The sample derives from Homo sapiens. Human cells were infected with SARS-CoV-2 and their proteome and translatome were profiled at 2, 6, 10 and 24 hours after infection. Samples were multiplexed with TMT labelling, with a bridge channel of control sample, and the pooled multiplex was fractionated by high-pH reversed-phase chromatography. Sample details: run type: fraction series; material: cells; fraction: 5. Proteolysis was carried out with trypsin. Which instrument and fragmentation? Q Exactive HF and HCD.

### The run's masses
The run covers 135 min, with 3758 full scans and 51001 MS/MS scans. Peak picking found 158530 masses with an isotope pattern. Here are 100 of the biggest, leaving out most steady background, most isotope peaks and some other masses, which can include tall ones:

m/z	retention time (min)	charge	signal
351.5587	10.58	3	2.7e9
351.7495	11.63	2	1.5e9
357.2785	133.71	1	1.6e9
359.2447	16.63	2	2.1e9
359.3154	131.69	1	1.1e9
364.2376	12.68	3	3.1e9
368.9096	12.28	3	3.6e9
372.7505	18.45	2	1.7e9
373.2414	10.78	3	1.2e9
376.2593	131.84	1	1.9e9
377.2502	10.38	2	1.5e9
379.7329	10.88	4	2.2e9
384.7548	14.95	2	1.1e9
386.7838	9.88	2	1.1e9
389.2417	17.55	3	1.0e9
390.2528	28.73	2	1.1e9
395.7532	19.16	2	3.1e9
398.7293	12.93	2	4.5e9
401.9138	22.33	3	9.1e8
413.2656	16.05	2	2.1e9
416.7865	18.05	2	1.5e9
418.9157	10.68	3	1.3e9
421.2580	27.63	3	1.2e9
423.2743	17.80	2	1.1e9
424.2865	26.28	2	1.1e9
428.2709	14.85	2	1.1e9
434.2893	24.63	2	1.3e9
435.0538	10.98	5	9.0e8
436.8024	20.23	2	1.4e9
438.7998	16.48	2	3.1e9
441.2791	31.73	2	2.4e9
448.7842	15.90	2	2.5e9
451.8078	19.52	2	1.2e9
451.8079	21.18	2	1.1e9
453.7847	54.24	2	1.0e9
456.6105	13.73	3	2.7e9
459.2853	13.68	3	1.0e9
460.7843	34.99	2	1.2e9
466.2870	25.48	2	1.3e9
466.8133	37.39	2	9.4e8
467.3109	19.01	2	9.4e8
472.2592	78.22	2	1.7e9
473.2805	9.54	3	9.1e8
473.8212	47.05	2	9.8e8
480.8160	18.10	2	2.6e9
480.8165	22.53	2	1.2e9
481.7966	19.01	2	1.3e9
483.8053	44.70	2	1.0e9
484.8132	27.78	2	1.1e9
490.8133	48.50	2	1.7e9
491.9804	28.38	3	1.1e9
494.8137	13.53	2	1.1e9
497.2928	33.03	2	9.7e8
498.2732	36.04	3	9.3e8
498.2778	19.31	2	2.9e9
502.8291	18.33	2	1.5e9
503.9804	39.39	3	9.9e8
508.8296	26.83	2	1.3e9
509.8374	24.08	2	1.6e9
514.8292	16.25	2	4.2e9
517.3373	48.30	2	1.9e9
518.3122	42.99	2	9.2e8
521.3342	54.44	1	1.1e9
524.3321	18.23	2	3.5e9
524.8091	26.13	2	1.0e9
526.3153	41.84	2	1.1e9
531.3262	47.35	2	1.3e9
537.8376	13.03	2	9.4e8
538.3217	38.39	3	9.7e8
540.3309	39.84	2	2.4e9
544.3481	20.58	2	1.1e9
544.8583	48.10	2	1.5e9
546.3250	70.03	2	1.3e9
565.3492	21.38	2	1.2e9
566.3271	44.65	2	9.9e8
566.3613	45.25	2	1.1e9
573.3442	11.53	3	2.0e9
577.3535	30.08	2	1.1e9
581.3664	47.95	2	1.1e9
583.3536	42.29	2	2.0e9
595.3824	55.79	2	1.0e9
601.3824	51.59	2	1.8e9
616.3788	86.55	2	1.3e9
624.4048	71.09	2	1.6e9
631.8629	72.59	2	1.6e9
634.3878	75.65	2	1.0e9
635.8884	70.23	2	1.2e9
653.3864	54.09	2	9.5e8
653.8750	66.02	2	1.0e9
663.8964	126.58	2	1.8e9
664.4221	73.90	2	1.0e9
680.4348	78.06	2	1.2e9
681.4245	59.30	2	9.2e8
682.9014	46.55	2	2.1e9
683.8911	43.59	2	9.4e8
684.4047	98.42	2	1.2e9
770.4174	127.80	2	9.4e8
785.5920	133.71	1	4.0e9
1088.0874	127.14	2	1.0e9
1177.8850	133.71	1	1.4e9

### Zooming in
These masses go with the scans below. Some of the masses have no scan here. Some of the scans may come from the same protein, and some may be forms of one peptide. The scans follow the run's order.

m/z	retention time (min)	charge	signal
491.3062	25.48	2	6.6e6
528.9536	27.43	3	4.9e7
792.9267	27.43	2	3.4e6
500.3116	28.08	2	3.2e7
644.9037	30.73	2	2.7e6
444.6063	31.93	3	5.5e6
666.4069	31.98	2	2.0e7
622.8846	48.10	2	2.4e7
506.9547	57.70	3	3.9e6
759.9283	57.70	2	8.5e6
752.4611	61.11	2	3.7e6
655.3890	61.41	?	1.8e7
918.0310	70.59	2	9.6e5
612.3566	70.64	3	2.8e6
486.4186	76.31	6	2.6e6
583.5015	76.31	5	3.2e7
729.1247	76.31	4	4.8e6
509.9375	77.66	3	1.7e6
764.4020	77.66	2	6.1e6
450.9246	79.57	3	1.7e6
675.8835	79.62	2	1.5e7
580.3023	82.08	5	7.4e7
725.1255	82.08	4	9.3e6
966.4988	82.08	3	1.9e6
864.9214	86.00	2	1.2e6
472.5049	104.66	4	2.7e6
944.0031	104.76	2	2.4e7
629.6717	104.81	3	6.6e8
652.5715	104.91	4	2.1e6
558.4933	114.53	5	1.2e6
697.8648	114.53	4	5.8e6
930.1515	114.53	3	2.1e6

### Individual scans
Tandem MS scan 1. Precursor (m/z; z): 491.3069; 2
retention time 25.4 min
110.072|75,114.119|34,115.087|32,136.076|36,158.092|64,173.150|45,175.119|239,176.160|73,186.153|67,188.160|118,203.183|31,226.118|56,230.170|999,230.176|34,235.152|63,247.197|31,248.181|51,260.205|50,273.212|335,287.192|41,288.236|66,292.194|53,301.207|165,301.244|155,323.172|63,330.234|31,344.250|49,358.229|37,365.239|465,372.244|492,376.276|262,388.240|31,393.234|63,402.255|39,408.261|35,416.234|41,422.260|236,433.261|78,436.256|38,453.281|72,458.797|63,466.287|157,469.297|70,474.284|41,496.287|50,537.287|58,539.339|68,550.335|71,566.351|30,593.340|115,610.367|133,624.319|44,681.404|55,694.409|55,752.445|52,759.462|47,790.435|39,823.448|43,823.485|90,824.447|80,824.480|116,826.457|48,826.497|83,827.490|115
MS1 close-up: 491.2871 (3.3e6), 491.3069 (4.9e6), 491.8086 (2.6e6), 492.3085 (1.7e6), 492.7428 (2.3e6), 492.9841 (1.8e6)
Fragment matches:
ion	m/z
y1+ +R	175.119
y5+	610.367
y6+ +A	681.404
b1+ +(tmt)-A	301.207
b2+ +A	372.244
b3+ +P	469.297
b4+ +P	566.351
b5+ +Q	694.409
y1-NH3+	158.092
y4-NH3+	496.287
y5-NH3+	593.340
a1+	273.212
a2+	344.250
int(PPQ)	323.172
int(PPQL)	436.256
intact tag	230.170
Sequence: (tmt)-AAPPQLR [99%]
From: Peroxisomal membrane protein 4 (PXMP4, Q9Y6I8)

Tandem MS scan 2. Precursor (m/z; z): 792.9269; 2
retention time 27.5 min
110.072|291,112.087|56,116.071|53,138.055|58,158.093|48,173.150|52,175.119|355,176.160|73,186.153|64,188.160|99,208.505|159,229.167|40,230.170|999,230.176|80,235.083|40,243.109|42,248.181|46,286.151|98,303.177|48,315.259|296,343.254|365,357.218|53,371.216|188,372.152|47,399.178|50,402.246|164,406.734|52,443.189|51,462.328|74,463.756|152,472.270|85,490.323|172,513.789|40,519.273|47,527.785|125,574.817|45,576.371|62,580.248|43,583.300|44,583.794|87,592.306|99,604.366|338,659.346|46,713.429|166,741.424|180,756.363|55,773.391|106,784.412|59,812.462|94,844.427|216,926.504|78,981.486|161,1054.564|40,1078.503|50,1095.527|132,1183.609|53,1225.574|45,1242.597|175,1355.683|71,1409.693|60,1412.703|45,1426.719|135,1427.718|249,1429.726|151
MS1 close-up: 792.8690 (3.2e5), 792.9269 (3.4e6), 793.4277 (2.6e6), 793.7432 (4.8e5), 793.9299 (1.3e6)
Fragment matches:
ion	m/z
y1+ +R	175.119
y2+ +Q	303.177
y3+ +V	402.246
y5+ +QE	659.346
y6+ +N	773.391
y7+ +A	844.427
y8+ +H	981.486
y9+ +N	1095.527
y10+ +F	1242.597
b1+ +(tmt)-L	343.254
b2+ +F	490.323
b3+ +N	604.366
b4+ +H	741.424
b5+ +A	812.462
b5++	406.734
b6+ +N	926.504
b6++	463.756
b7+ +Q	1054.564
b7++	527.785
b8+ +E	1183.609
b8++	592.306
y1-NH3+	158.093
y2-NH3+	286.151
y6-NH3+	756.363
y9-NH3+	1078.503
y10-NH3+	1225.574
b7-NH3++	519.273
b8-H2O++	583.300
b8-NH3++	583.794
a1+	315.259
a2+	462.328
a3+	576.371
a4+	713.429
precursor-NH3++	784.412
int(NQ)	243.109
int(NQE)	372.152
int(FNH)	399.178
int(ANQE)	443.189
Imm-H	110.072
Imm-R-NH3	112.087
intact tag	230.170
Sequence: (tmt)-LFNHANQEVQR [99%]
From: Plakophilin-3 (PKP3, Q9Y446)

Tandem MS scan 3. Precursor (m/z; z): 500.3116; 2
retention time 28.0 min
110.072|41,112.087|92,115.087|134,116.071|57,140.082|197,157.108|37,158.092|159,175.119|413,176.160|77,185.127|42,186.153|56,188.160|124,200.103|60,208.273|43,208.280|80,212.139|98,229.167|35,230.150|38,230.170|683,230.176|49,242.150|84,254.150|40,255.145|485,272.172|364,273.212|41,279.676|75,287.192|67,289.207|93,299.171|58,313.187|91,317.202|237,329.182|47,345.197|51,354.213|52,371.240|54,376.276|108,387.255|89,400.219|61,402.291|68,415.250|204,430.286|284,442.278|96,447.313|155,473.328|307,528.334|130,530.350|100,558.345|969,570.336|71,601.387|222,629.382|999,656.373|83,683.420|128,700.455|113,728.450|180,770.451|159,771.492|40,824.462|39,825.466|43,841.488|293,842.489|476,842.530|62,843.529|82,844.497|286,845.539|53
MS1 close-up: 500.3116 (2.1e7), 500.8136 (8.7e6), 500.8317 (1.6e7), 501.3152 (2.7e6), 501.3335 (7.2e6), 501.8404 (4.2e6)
Fragment matches:
ion	m/z
y1+ +R	175.119
y2+ +P	272.172
y3+ +V	371.240
y4+ +A	442.278
y5+ +Q	570.336
y6+ +L	683.420
b1+ +(tmt)-S	317.202
b2+ +L	430.286
b3+ +Q	558.345
b4+ +A	629.382
b5+ +V	728.450
y1-H2O+	157.108
y1-NH3+	158.092
y2-NH3+	255.145
y3-NH3+	354.213
a1+	289.207
a2+	402.291
a3+	530.350
a4+	601.387
a5+	700.455
int(QA)	200.103
int(LQ)	242.150
int(QAV)	299.171
int(LQA)	313.187
Imm-R-NH3	112.087
intact tag	230.170
Sequence: (tmt)-SLQAVPR [99%]
From: Plakophilin-3 (PKP3, Q9Y446)

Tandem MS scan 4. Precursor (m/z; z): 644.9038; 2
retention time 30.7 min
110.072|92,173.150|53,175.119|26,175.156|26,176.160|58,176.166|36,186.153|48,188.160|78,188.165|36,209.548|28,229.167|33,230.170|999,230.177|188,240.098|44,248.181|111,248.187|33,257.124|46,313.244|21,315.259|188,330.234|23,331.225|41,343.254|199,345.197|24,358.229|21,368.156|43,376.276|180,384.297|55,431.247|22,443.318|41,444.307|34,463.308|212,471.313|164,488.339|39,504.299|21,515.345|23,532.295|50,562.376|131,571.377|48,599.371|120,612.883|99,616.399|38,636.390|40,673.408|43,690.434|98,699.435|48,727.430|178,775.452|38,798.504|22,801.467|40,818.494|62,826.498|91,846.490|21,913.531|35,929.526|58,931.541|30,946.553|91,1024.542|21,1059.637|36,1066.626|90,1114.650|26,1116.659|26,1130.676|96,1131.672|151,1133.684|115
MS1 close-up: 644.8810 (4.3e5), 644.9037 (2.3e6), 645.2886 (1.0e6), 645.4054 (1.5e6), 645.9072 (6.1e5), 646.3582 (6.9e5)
Fragment matches:
ion	m/z
y1+ +K(tmt)	376.276
y2+ +S	463.308
y3+ +V	562.376
y4+ +Q	690.434
y5+ +Q	818.494
y6+ +Q	946.553
b1+ +(tmt)-I	343.254
b2+ +Q	471.313
b3+ +Q	599.371
b4+ +Q	727.430
b5+ +V	826.498
b6+ +S	913.531
y4-NH3+	673.408
y5-NH3+	801.467
y6-NH3+	929.526
a1+	315.259
a2+	443.318
a3+	571.377
a4+	699.435
a5+	798.504
precursor-NH3++	636.390
intact tag	230.170
Sequence: (tmt)-IQQQVSK(tmt) [99%]
From: Inositol polyphosphate multikinase (IPMK, Q8NFU5)

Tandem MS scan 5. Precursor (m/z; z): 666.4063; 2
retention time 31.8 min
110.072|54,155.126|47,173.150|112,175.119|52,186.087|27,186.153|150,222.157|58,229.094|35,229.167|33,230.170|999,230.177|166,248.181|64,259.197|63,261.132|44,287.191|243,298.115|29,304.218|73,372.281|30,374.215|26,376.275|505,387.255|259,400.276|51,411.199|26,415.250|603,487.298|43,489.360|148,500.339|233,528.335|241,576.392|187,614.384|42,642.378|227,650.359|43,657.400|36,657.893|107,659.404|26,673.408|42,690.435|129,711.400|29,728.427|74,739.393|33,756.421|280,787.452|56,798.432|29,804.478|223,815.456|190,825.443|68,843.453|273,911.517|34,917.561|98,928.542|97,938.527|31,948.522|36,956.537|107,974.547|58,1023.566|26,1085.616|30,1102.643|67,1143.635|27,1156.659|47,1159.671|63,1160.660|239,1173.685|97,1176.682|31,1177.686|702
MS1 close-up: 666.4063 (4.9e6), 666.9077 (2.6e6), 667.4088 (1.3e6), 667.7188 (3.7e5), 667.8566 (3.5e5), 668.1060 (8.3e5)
Fragment matches:
ion	m/z
y1+ +K(tmt)	376.275
y2+ +I	489.360
y3+ +S	576.392
y4+ +N	690.435
y5+ +N	804.478
y6+ +I	917.561
b1+ +(tmt)-G	287.191
b2+ +Q	415.250
b3+ +I	528.335
b4+ +N	642.378
b5+ +N	756.421
b6+ +S	843.453
b7+ +I	956.537
y4-NH3+	673.408
y5-NH3+	787.452
b5-NH3+	739.393
b6-H2O+	825.443
b7-H2O+	938.527
a1+	259.197
a2+	387.255
a3+	500.339
a4+	614.384
a5+	728.427
a6+	815.456
a7+	928.542
precursor-H2O++	657.400
precursor-NH3++	657.893
int(NN)	229.094
intact tag	230.170
Sequence: (tmt)-GQINNSIK(tmt) [99%]
From: Serpin B5 (SERPINB5, P36952)

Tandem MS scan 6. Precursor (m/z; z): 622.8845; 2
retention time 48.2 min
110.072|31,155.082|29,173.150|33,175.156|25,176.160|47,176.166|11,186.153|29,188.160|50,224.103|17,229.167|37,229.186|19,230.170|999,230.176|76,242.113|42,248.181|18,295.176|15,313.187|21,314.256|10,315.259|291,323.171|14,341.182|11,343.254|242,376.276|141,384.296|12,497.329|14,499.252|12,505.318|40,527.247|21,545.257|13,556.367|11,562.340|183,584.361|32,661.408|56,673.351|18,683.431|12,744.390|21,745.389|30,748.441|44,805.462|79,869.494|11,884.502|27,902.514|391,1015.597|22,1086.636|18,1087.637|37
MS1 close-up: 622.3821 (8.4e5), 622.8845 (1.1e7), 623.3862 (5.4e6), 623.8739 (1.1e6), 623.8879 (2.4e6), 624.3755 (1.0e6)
Fragment matches:
ion	m/z
y1+ +K(tmt)	376.276
y2+ +E	505.318
y3+ +G	562.340
y4+ +V	661.408
y5+ +S	748.441
y6+ +G	805.462
y7+ +P	902.514
b1+ +(tmt)-L	343.254
b3+ +PG	497.329
b4+ +S	584.361
b5+ +V	683.431
b7+ +GE	869.494
y7-H2O+	884.502
a1+	315.259
a4+	556.367
int(PG)	155.082
int(PGS-H2O)	224.103
int(PGS)	242.113
int(PGSV)	341.182
int(PGSVGE)	527.247
intact tag	230.170
Sequence: (tmt)-LPGSVGEK(tmt) [99%]
From: Plakophilin-3 (PKP3, Q9Y446)

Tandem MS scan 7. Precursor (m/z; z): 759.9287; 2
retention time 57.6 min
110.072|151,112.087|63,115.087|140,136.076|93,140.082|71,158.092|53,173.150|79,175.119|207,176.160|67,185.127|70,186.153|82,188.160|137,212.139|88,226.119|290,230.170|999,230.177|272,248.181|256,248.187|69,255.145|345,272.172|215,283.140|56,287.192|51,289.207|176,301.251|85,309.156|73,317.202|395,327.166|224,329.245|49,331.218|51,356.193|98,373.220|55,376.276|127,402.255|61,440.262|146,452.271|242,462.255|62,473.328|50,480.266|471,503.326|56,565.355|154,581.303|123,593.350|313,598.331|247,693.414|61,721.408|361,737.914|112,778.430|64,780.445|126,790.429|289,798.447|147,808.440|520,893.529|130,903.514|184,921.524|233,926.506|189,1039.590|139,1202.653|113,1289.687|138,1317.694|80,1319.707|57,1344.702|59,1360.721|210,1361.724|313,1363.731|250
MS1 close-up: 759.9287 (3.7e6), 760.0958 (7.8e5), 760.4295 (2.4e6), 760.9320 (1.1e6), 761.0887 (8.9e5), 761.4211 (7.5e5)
Fragment matches:
ion	m/z
y1+ +R	175.119
y2+ +P	272.172
y3+ +T	373.220
y5+ +PQ	598.331
y7+ +SL	798.447
y8+ +Q	926.506
y9+ +I	1039.590
y10+ +Y	1202.653
b1+ +(tmt)-S	317.202
b2+ +Y	480.266
b3+ +I	593.350
b4+ +Q	721.408
b5+ +S	808.440
b6+ +L	921.524
y1-NH3+	158.092
y2-NH3+	255.145
y3-NH3+	356.193
y5-NH3+	581.303
b2-H2O+	462.255
b5-H2O+	790.429
b6-H2O+	903.514
a1+	289.207
a2+	452.271
a3+	565.355
a4+	693.414
a5+	780.445
a6+	893.529
int(PQ)	226.119
int(PQT-H2O)	309.156
int(PQT)	327.166
Imm-R-NH3	112.087
Imm-Y	136.076
intact tag	230.170
Sequence: (tmt)-SYIQSLPQTPR [99%]
From: Mitogen-activated protein kinase 13 (MAPK13, O15264)

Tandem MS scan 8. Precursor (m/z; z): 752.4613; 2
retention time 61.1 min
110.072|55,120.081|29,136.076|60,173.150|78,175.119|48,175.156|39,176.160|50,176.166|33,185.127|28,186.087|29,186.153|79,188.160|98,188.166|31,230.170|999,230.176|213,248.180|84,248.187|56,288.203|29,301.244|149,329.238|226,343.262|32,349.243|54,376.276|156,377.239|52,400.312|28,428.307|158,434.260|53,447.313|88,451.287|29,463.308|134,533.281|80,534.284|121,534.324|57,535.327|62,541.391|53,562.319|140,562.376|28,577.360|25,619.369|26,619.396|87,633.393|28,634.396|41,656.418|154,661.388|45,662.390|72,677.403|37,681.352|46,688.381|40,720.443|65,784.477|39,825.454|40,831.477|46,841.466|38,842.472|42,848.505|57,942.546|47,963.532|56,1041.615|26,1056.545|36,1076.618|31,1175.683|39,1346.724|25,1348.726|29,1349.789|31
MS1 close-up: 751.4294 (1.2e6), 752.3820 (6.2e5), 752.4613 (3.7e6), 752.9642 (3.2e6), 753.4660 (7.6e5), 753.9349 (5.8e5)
Fragment matches:
ion	m/z
y1+ +K(tmt)	376.276
y2+ +S	463.308
y3+ +V	562.376
y4+ +G	619.396
y5+ +T	720.443
y6+ +Q	848.505
y7+ +D	963.532
y8+ +L	1076.618
y9+ +V	1175.683
b1+ +(tmt)-V	329.238
b2+ +V	428.307
b3+ +L	541.391
b4+ +D	656.418
b5+ +Q	784.477
b7+ +TG	942.546
b8+ +V	1041.615
y6-NH3+	831.477
a1+	301.244
a2+	400.312
intact tag	230.170
Sequence: (tmt)-VVLDQTGVSK(tmt) [99%]
From: tRNA selenocysteine 1-associated protein 1 (TRNAU1AP, Q9NX07)

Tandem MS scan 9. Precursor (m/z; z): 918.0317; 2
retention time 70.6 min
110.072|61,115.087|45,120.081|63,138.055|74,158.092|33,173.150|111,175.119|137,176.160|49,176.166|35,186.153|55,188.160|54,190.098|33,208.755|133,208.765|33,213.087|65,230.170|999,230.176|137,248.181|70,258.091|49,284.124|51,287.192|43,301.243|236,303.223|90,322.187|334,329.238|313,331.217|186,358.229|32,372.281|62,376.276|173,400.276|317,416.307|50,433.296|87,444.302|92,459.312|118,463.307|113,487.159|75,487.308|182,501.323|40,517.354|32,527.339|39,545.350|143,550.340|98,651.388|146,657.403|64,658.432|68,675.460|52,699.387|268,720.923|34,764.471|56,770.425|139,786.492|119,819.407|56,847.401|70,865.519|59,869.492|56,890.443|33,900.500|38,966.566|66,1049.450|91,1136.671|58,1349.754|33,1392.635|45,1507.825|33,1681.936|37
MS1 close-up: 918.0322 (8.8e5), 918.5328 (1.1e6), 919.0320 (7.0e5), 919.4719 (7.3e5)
Fragment matches:
ion	m/z
y1+ +K(tmt)	376.276
y2+ +S	463.307
y3+ +S	550.340
y4+ +T	651.388
y5+ +I	764.471
y6+ +T	865.519
y7+ +T	966.566
y9+ +AV	1136.671
b1+ +(tmt)-V	329.238
b2+ +A	400.276
b3+ +S	487.308
b5+ +PD	699.387
b6+ +A	770.425
b7+ +V	869.492
a1+	301.243
a2+	372.281
a3+	459.312
int(PDA)	284.124
intact tag	230.170
Sequence: (tmt)-VASPDAVTTITSSK(tmt) [99%]
From: Probable ATP-dependent RNA helicase DDX28 (DDX28, Q9NUL7)
Likely also present: (tmt)-TITLQPGSPC(cam)NDFR [z=2] - y1+ 175.119, y2+ 322.187, b2+ 444.302, b3+ 545.350, b4+ 658.432, b5+ 786.492, y9+ 1049.450

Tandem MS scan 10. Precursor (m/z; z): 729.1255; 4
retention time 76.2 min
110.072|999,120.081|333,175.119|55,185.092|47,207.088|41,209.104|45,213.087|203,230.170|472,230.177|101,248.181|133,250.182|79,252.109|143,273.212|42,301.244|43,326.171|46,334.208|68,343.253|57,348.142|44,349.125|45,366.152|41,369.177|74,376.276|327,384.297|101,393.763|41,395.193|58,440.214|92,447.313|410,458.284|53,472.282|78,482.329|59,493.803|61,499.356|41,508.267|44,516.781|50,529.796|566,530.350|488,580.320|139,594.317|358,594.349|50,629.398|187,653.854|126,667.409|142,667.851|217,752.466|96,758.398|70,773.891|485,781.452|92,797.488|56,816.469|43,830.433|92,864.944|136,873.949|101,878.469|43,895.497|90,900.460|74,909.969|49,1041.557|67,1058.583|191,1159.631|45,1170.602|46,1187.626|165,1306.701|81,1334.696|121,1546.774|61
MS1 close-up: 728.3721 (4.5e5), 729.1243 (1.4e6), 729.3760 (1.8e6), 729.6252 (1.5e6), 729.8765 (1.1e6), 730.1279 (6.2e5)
Fragment matches:
ion	m/z
y1+ +K(tmt)	376.276
y2+ +A	447.313
y3+ +M(ox)	594.349
b1+ +(tmt)-L	343.253
b2+ +R	499.356
b2++	250.182
b6++	472.282
b7+ +D	1058.583
b7++	529.796
b8+ +E	1187.626
b8++	594.317
b9+ +F	1334.696
b9++	667.851
b11+ +PD	1546.774
b11++	773.891
b12++ +L	830.433
b13++ +S	873.949
y3-CH4SO+	530.350
y4-CH4SO+	667.409
y5-CH4SO+	781.452
y6-CH4SO+	895.497
b2-NH3+	482.329
b3-NH3+	629.398
b5-NH3+	797.488
b7-NH3+	1041.557
b8-NH3+	1170.602
b13-H2O++	864.944
b14-H2O++	900.460
a8+	1159.631
a9+	1306.701
int(PD-CO)	185.092
int(AH)	209.104
int(PD)	213.087
int(HN)	252.109
int(PDL)	326.171
int(HNN)	366.152
Imm-H	110.072
Imm-F	120.081
intact tag	230.170
Sequence: (tmt)-LRFPAEDEFPDLSAHNNHM(ox)AK(tmt) [99%]
From: Creatine kinase B-type (CKB, P12277)

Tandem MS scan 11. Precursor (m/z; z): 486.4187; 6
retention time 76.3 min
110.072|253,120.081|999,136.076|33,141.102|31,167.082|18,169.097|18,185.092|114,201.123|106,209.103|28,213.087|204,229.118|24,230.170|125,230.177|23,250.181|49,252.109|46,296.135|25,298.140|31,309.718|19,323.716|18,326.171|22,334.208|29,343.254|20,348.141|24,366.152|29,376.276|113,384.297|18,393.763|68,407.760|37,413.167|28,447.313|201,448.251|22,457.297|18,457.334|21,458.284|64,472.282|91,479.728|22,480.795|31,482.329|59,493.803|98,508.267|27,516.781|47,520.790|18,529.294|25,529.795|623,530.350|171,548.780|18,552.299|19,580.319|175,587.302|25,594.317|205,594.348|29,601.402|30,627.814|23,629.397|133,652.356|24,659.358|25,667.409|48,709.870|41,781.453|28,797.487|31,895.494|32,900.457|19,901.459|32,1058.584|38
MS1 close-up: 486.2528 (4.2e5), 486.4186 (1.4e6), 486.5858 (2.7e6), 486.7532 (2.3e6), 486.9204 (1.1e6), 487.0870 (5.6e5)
The same neutral mass as scan 10, at another charge and at about the same time. Shared peaks include that scan's b2++, b6++, b7+, b7++, b8++, y1+, y2+ and y3+.
Fragment matches:
ion	m/z
y1+ +K(tmt)	376.276
y2+ +A	447.313
y3+ +M(ox)	594.348
y7++	548.780
y9++ +SA	627.814
b1+ +(tmt)-L	343.254
b2++ +R	250.181
b3++ +F	323.716
b5++ +PA	407.760
b6++ +E	472.282
b7+ +D	1058.584
b7++	529.795
b8++ +E	594.317
y3-CH4SO+	530.350
y4-CH4SO+	667.409
y5-CH4SO+	781.453
y6-CH4SO+	895.494
y7-CH4SO++	516.781
b2-NH3+	482.329
b3-NH3+	629.397
b5-NH3+	797.487
b7-H2O++	520.790
b14-H2O++	900.457
int(PA-CO)	141.102
int(PA)	169.097
int(PD-CO)	185.092
int(LS)	201.123
int(AH)	209.103
int(PD)	213.087
int(DL)	229.118
int(HN)	252.109
int(SAH)	296.135
int(PAE)	298.140
int(PDL)	326.171
int(HNN)	366.152
int(PAED)	413.167
Imm-H	110.072
Imm-F	120.081
intact tag	230.170
Sequence: (tmt)-LRFPAEDEFPDLSAHNNHM(ox)AK(tmt) [99%]
From: Creatine kinase B-type (CKB, P12277)

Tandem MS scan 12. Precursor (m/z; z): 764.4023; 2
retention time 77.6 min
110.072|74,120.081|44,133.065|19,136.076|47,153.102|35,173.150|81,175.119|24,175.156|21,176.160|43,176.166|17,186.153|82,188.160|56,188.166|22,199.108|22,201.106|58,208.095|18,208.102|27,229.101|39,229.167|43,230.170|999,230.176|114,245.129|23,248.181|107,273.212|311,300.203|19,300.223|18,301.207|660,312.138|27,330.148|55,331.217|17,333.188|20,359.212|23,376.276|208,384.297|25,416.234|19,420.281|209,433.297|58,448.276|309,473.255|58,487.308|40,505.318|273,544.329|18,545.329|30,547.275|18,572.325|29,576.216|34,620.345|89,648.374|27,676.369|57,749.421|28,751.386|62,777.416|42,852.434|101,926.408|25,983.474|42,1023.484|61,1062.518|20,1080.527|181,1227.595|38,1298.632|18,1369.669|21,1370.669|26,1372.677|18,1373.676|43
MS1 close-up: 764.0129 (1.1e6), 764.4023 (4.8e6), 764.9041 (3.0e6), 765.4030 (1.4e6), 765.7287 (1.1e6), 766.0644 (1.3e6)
Fragment matches:
ion	m/z
y1+ +K(tmt)	376.276
y2+ +E	505.318
y3+ +D	620.345
y4+ +M	751.386
y5+ +T	852.434
y6+ +M	983.474
y7+ +P	1080.527
y8+ +F	1227.595
b1+ +(tmt)-A	301.207
b2+ +F	448.276
b3+ +P	545.329
b4+ +M	676.369
b5+ +T	777.416
b7+ +MD	1023.484
y2-H2O+	487.308
y7-H2O+	1062.518
a1+	273.212
a2+	420.281
a4+	648.374
a5+	749.421
int(PM-CO)	201.106
int(PM)	229.101
int(FP)	245.129
int(PMT-H2O)	312.138
int(PMT)	330.148
int(PMTMD)	576.216
Imm-F	120.081
intact tag	230.170
Sequence: (tmt)-AFPMTMDEK(tmt) [99%]
From: Cullin-3 (CUL3, Q13618)

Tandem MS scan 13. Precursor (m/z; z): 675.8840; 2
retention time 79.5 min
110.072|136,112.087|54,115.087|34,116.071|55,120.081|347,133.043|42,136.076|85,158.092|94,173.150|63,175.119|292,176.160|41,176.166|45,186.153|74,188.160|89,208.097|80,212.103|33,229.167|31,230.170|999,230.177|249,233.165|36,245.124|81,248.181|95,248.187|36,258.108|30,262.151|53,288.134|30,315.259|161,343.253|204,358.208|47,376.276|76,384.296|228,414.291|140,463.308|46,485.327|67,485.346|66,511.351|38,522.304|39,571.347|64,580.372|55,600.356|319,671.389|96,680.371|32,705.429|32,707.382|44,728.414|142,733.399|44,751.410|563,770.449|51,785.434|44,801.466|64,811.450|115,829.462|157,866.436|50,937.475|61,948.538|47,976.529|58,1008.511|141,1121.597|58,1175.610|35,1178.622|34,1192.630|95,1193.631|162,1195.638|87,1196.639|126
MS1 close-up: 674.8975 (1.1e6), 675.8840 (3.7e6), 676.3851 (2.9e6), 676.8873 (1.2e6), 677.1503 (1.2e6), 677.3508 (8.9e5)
Fragment matches:
ion	m/z
y1+ +R	175.119
y2+ +S	262.151
y4+ +FL	522.304
y6+ +GT	680.371
y7+ +A	751.410
y8+ +D	866.436
y9+ +A	937.475
y10+ +A	1008.511
b1+ +(tmt)-L	343.253
b2+ +A	414.291
b3+ +A	485.327
b4+ +D	600.356
b5+ +A	671.389
b6+ +G	728.414
b7+ +T	829.462
b8+ +F	976.529
y1-NH3+	158.092
y2-NH3+	245.124
y3-NH3+	358.208
y7-H2O+	733.399
b7-H2O+	811.450
a1+	315.259
a7+	801.466
a8+	948.538
int(AAD)	258.108
Imm-R-NH3	112.087
Imm-F	120.081
intact tag	230.170
Sequence: (tmt)-LAADAGTFLSR [99%]
From: Endophilin-B1 (SH3GLB1, Q9Y371)

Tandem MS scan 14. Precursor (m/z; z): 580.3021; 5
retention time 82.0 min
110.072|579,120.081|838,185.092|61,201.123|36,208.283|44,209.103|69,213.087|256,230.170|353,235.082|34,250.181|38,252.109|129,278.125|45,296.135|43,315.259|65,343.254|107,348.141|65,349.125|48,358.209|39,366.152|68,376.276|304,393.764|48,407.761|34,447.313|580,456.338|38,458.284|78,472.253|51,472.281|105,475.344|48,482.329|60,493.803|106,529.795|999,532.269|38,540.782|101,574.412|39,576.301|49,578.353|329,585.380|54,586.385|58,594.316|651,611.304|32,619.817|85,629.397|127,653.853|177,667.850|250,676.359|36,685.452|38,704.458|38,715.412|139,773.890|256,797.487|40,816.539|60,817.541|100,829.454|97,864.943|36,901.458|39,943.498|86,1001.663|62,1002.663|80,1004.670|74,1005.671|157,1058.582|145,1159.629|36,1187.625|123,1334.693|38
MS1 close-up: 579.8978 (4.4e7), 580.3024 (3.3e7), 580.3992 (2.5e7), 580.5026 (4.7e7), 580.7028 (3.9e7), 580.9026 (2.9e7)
Against scan 11, this peptide measures about 15.99 Da lighter. The peaks in common include scan 11's b2++, b5++, b6++, b7+, b7++, b8++, y1+ and y2+. Shifted by that mass, divided by the ion's charge: scan 11's y3+ to 578.353, y7++ to 540.782, y9++ to 619.817.
Fragment matches:
ion	m/z
y1+ +K(tmt)	376.276
y2+ +A	447.313
y3+ +M	578.353
y4+ +H	715.412
y4++	358.209
y5+ +N	829.454
y6+ +N	943.498
y6++	472.253
y7++ +H	540.782
y8++ +A	576.301
y9++ +S	619.817
y10++ +L	676.359
b1+ +(tmt)-L	343.254
b2++ +R	250.181
b5++ +FPA	407.761
b6++ +E	472.281
b7+ +D	1058.582
b7++	529.795
b8+ +E	1187.625
b8++	594.316
b9+ +F	1334.693
b9++	667.850
b11++ +PD	773.890
y7-NH3++	532.269
y9-NH3++	611.304
b2-NH3+	482.329
b3-NH3+	629.397
b5-NH3+	797.487
b13-H2O++	864.943
a1+	315.259
a8+	1159.629
int(PD-CO)	185.092
int(LS)	201.123
int(AH)	209.103
int(PD)	213.087
int(HN)	252.109
int(SAH-H2O)	278.125
int(SAH)	296.135
int(HNN)	366.152
Imm-H	110.072
Imm-F	120.081
intact tag	230.170
Sequence: (tmt)-LRFPAEDEFPDLSAHNNHMAK(tmt) [99%]
From: Creatine kinase B-type (CKB, P12277)

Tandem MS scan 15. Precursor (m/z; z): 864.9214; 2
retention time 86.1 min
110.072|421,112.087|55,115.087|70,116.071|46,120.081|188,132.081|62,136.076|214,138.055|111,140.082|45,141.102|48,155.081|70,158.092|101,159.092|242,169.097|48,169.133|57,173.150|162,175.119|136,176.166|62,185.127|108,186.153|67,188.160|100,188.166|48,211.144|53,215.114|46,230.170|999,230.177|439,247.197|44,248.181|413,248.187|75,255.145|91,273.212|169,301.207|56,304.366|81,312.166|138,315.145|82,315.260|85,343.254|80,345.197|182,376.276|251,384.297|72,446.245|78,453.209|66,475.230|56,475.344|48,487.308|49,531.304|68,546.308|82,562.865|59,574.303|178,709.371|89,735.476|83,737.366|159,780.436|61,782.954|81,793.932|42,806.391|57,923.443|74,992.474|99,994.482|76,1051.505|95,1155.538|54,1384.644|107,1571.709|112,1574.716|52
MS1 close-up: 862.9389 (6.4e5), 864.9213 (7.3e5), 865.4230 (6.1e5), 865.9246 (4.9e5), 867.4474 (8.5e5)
Fragment matches:
ion	m/z
y1+ +R	175.119
y7+	806.391
y8+ +W	992.474
y9+ +Y	1155.538
y11+ +TQ	1384.644
b1+ +(tmt)-D	345.197
b2+ +T	446.245
b3+ +Q	574.303
b4+ +Y	737.366
b5+ +W	923.443
b6+ +A	994.482
b7+ +G	1051.505
y1-NH3+	158.092
y2-NH3+	255.145
y3-NH3+	312.166
y4-NH3+	475.230
a3+	546.308
a4+	709.371
int(WAG)	315.145
Imm-R-NH3	112.087
Imm-Y	136.076
Imm-W	159.092
intact tag	230.170
Sequence: (tmt)-DTQYWAGWYGPR [99%]
From: F-box only protein 6 (FBXO6, Q9NRD1)

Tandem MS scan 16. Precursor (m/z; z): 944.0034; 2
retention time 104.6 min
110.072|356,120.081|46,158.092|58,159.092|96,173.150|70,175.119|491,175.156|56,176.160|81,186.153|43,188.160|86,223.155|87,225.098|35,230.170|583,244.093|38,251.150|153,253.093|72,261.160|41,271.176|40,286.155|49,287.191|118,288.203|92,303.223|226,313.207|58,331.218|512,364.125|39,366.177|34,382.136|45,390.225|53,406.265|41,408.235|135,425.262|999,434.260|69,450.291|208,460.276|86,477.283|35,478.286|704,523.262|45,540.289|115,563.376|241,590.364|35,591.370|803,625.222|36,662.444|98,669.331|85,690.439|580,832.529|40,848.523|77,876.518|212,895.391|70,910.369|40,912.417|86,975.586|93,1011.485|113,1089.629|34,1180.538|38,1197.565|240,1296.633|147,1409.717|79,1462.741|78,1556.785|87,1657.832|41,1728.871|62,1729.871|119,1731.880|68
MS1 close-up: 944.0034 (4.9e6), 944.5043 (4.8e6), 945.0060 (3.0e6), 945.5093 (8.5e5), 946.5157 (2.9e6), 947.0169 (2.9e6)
Fragment matches:
ion	m/z
y1+ +R	175.119
y2+ +L	288.203
y3+ +H	425.262
y4+ +D	540.289
y5+ +E	669.331
y7+ +NE	912.417
y8+ +V	1011.485
y9+ +W	1197.565
y10+ +V	1296.633
y11+ +L	1409.717
y12+ +F	1556.785
b1+ +(tmt)-T	331.218
b2+ +F	478.286
b3+ +L	591.370
b4+ +V	690.439
b5+ +W	876.518
b6+ +V	975.586
b7+ +N	1089.629
b10+ +EED	1462.741
y1-NH3+	158.092
y2-NH3+	271.176
y3-NH3+	408.235
y4-NH3+	523.262
y7-NH3+	895.391
y9-NH3+	1180.538
b2-H2O+	460.276
a1+	303.223
a2+	450.291
a3+	563.376
a4+	662.444
a5+	848.523
int(HL-CO)	223.155
int(DH-CO)	225.098
int(NE)	244.093
int(HL)	251.150
int(DH)	253.093
int(FL)	261.160
int(VW)	286.155
int(EDH-H2O)	364.125
int(DHL)	366.177
int(EDH)	382.136
Imm-H	110.072
Imm-F	120.081
Imm-W	159.092
intact tag	230.170
Sequence: (tmt)-TFLVWVNEEDHLR [99%]
From: Creatine kinase B-type (CKB, P12277)

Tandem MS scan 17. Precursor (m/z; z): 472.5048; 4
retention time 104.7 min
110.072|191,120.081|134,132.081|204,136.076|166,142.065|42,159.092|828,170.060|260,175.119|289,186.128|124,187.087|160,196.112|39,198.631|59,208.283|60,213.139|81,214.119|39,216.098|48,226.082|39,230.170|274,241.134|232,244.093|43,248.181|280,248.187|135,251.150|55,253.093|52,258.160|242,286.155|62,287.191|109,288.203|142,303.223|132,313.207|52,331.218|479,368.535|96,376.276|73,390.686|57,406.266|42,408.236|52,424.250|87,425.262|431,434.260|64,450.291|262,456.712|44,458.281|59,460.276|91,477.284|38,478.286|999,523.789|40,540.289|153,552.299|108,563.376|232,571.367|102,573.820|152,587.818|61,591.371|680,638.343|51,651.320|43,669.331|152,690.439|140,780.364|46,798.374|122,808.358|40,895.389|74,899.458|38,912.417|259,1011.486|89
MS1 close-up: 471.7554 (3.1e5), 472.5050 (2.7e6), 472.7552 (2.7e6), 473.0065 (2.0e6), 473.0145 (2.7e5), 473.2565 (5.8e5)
The same neutral mass as scan 16, in a different charge state and at about the same time. Shared peaks include that scan's b4+, y1+, y2+, y3+, y4+, y5+, y7+ and y8+.
Fragment matches:
ion	m/z
y1+ +R	175.119
y2+ +L	288.203
y3+ +H	425.262
y4+ +D	540.289
y5+ +E	669.331
y6+ +E	798.374
y7+ +N	912.417
y7++	456.712
y8+ +V	1011.486
b1+ +(tmt)-T	331.218
b2+ +F	478.286
b3+ +L	591.371
b4+ +V	690.439
y3-NH3+	408.236
y5-H2O+	651.320
y6-H2O+	780.364
y6-H2O++	390.686
y7-NH3+	895.389
b2-H2O+	460.276
a1+	303.223
a2+	450.291
a3+	563.376
int(VN)	214.119
int(NE-CO)	216.098
int(NE-H2O)	226.082
int(NE)	244.093
int(HL)	251.150
int(DH)	253.093
int(VW-CO)	258.160
int(VW)	286.155
Imm-H	110.072
Imm-F	120.081
Imm-W	159.092
intact tag	230.170
Sequence: (tmt)-TFLVWVNEEDHLR [99%]
From: Creatine kinase B-type (CKB, P12277)

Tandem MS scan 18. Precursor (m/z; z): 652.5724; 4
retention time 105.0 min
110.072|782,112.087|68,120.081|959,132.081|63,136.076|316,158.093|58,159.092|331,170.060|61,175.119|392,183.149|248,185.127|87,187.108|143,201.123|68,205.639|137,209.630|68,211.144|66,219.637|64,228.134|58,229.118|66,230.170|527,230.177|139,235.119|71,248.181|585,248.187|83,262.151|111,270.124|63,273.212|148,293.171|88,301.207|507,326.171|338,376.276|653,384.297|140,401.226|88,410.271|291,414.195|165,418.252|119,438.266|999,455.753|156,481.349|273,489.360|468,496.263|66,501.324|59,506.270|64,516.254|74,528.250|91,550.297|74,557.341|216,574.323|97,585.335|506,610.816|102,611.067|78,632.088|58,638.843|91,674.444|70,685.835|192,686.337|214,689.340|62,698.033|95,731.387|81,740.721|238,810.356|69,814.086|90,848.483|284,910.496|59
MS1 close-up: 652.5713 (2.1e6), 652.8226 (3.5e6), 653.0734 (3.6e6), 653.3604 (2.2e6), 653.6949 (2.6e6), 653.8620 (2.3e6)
Fragment matches:
ion	m/z
y1+ +R	175.119
y3+ +SR	418.252
y3++	209.630
y6++ +YMD	414.195
y8++ +LD	528.250
b1+ +(tmt)-A	301.207
b2+ +H	438.266
b2++	219.637
b3+ +F	585.335
b3++	293.171
b6+ +PLD	910.496
b6++	455.753
y1-NH3+	158.093
y3-NH3+	401.226
y4-NH3+	516.254
y6-NH3+	810.356
a1+	273.212
a2+	410.271
a3+	557.341
int(PL-CO)	183.149
int(LD-CO)	201.123
int(PL)	211.144
int(VQ)	228.134
int(LD)	229.118
int(PLD)	326.171
Imm-H	110.072
Imm-R-NH3	112.087
Imm-F	120.081
Imm-Y	136.076
Imm-W	159.092
intact tag	230.170
Sequence: (tmt)-AHFPLDVQWNDLDYMDSRR [90%]
From: Lysosomal alpha-glucosidase (GAA, P10253)

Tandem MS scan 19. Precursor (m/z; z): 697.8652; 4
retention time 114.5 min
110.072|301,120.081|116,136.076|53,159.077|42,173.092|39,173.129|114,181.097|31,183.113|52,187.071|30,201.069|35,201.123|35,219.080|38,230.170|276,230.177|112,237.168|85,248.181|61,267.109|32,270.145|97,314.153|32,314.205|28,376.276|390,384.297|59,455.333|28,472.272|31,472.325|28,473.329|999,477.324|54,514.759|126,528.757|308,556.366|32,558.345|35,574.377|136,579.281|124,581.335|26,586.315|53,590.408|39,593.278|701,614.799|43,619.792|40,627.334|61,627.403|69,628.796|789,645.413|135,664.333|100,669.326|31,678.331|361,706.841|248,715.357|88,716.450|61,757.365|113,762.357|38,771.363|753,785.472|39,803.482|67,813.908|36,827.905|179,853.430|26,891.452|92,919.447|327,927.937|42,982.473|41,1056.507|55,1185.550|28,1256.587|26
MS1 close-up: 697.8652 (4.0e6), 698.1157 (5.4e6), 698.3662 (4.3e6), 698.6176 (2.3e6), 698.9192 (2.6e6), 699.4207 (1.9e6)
Fragment matches:
ion	m/z
y1+ +K(tmt)	376.276
y2+ +P	473.329
y2++	237.168
y3+ +T	574.377
y4+ +A	645.413
y5+ +A	716.450
y6+ +S	803.482
b3+ +(tmt)-NGA	472.272
b4+ +N	586.315
b5+ +E	715.357
b7+ +GF	919.447
b8+ +H	1056.507
b8++	528.757
b9+ +E	1185.550
b9++	593.278
b10+ +A	1256.587
b10++	628.796
b11++ +V	678.331
b12++ +G	706.841
b13++ +E	771.363
b14++ +I	827.905
y3-H2O+	556.366
y4-H2O+	627.403
y4-H2O++	314.205
y6-H2O+	785.472
b10-H2O++	619.792
b11-H2O++	669.326
b13-H2O++	762.357
b16-H2O++	927.937
a7+	891.452
int(SA)	159.077
int(AT)	173.092
int(SL-CO)	173.129
int(SL-H2O)	183.113
int(EG)	187.071
int(MS-H2O)	201.069
int(SL)	201.123
int(MS)	219.080
int(HE)	267.109
int(ATP)	270.145
Imm-H	110.072
Imm-F	120.081
intact tag	230.170
Sequence: (tmt)-NGANEGFHEAVGEIMSLSAATPK(tmt) [99%]
From: Angiotensin-converting enzyme 2 (ACE2, Q9BYF1)

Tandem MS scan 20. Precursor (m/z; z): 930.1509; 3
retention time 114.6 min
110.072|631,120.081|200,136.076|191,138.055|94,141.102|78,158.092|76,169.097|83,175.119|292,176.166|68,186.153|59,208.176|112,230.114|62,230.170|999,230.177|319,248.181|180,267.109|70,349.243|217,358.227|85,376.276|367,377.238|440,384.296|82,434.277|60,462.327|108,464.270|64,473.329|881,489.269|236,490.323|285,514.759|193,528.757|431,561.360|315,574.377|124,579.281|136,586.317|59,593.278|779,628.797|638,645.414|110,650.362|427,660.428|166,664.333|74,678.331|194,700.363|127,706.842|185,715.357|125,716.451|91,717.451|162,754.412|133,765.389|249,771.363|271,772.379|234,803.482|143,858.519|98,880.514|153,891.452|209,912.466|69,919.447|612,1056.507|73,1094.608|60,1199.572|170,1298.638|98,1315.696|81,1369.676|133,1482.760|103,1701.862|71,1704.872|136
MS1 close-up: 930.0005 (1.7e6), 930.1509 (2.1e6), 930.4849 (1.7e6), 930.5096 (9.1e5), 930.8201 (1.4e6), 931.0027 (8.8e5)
Same neutral mass as scan 19, at another charge and at about the same time. Shared peaks include that scan's b12++, b13++, y1+, y2+, y3+, y4+, y5+ and y6+.
Fragment matches:
ion	m/z
y1+ +K(tmt)	376.276
y2+ +P	473.329
y3+ +T	574.377
y4+ +A	645.414
y5+ +A	716.451
y6+ +S	803.482
b4+	586.317
b5+ +E	715.357
b6+ +G	772.379
b7+ +F	919.447
b8+ +H	1056.507
b8++	528.757
b9++ +E	593.278
b10++ +A	628.797
b11++ +V	678.331
b12++ +G	706.842
b13++ +E	771.363
a7+	891.452
int(SAA)	230.114
int(HE)	267.109
Imm-H	110.072
Imm-F	120.081
intact tag	230.170
Sequence: (tmt)-NGANEGFHEAVGEIMSLSAATPK(tmt) [99%]
From: Angiotensin-converting enzyme 2 (ACE2, Q9BYF1)
Likely also present: (tmt)-FIAVGYVDDTQFVR [z=2] - y1+ 175.119, b2+ 490.323, b3+ 561.360, y5+ 650.362, b4+ 660.428, b5+ 717.451, y6+ 765.389, b6+ 880.514, b8+ 1094.608, y10+ 1199.572, y11+ 1298.638, y12+ 1369.676, y13+ 1482.760

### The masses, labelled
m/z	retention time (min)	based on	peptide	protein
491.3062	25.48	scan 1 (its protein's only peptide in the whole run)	(tmt)-AAPPQLR	PXMP4 (rests on one peptide)
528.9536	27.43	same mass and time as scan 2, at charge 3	(tmt)-LFNHANQEVQR	PKP3
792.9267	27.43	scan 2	(tmt)-LFNHANQEVQR	PKP3
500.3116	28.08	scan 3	(tmt)-SLQAVPR	PKP3
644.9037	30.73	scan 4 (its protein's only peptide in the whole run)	(tmt)-IQQQVSK(tmt)	IPMK (rests on one peptide)
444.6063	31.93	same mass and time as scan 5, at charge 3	(tmt)-GQINNSIK(tmt)	SERPINB5
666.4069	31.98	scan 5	(tmt)-GQINNSIK(tmt)	SERPINB5
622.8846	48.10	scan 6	(tmt)-LPGSVGEK(tmt)	PKP3
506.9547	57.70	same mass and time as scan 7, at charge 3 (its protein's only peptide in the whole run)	(tmt)-SYIQSLPQTPR	MAPK13 (rests on one peptide)
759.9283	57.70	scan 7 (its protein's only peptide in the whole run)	(tmt)-SYIQSLPQTPR	MAPK13 (rests on one peptide)
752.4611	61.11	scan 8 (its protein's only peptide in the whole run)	(tmt)-VVLDQTGVSK(tmt)	TRNAU1AP (rests on one peptide)
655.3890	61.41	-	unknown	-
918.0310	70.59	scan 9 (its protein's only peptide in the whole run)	(tmt)-VASPDAVTTITSSK(tmt)	DDX28 (rests on one peptide)
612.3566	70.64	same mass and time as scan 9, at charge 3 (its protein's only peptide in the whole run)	(tmt)-VASPDAVTTITSSK(tmt)	DDX28 (rests on one peptide)
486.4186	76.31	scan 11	(tmt)-LRFPAEDEFPDLSAHNNHM(ox)AK(tmt)	CKB
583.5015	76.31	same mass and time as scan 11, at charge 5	(tmt)-LRFPAEDEFPDLSAHNNHM(ox)AK(tmt)	CKB
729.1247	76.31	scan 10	(tmt)-LRFPAEDEFPDLSAHNNHM(ox)AK(tmt)	CKB
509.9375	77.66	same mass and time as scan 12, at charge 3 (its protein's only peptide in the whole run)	(tmt)-AFPMTMDEK(tmt)	CUL3 (rests on one peptide)
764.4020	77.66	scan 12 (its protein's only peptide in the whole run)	(tmt)-AFPMTMDEK(tmt)	CUL3 (rests on one peptide)
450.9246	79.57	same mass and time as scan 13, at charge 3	(tmt)-LAADAGTFLSR	SH3GLB1
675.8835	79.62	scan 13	(tmt)-LAADAGTFLSR	SH3GLB1
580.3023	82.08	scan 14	(tmt)-LRFPAEDEFPDLSAHNNHMAK(tmt)	CKB
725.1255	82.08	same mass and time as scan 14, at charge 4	(tmt)-LRFPAEDEFPDLSAHNNHMAK(tmt)	CKB
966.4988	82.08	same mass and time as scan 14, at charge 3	(tmt)-LRFPAEDEFPDLSAHNNHMAK(tmt)	CKB
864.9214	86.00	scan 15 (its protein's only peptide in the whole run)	(tmt)-DTQYWAGWYGPR	FBXO6 (rests on one peptide)
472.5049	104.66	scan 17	(tmt)-TFLVWVNEEDHLR	CKB
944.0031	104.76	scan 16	(tmt)-TFLVWVNEEDHLR	CKB
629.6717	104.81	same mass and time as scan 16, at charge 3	(tmt)-TFLVWVNEEDHLR	CKB
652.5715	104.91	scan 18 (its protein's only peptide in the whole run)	(tmt)-AHFPLDVQWNDLDYMDSRR	GAA (rests on one peptide)
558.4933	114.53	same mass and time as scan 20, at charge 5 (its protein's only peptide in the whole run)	(tmt)-NGANEGFHEAVGEIMSLSAATPK(tmt)	ACE2 (rests on one peptide)
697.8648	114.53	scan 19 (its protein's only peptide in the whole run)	(tmt)-NGANEGFHEAVGEIMSLSAATPK(tmt)	ACE2 (rests on one peptide)
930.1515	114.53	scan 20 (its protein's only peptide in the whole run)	(tmt)-NGANEGFHEAVGEIMSLSAATPK(tmt)	ACE2 (rests on one peptide)

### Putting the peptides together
- Scans 2, 3 and 6: 3 peptides of Plakophilin-3 (PKP3, Q9Y446). These scans cover residues 359-365, 369-379 and 704-711 of its 797 residues.
- Scans 10, 11, 14, 16 and 17: 2 peptides of Creatine kinase B-type (CKB, P12277). These scans cover residues 12-32 and 224-236 of its 381 residues.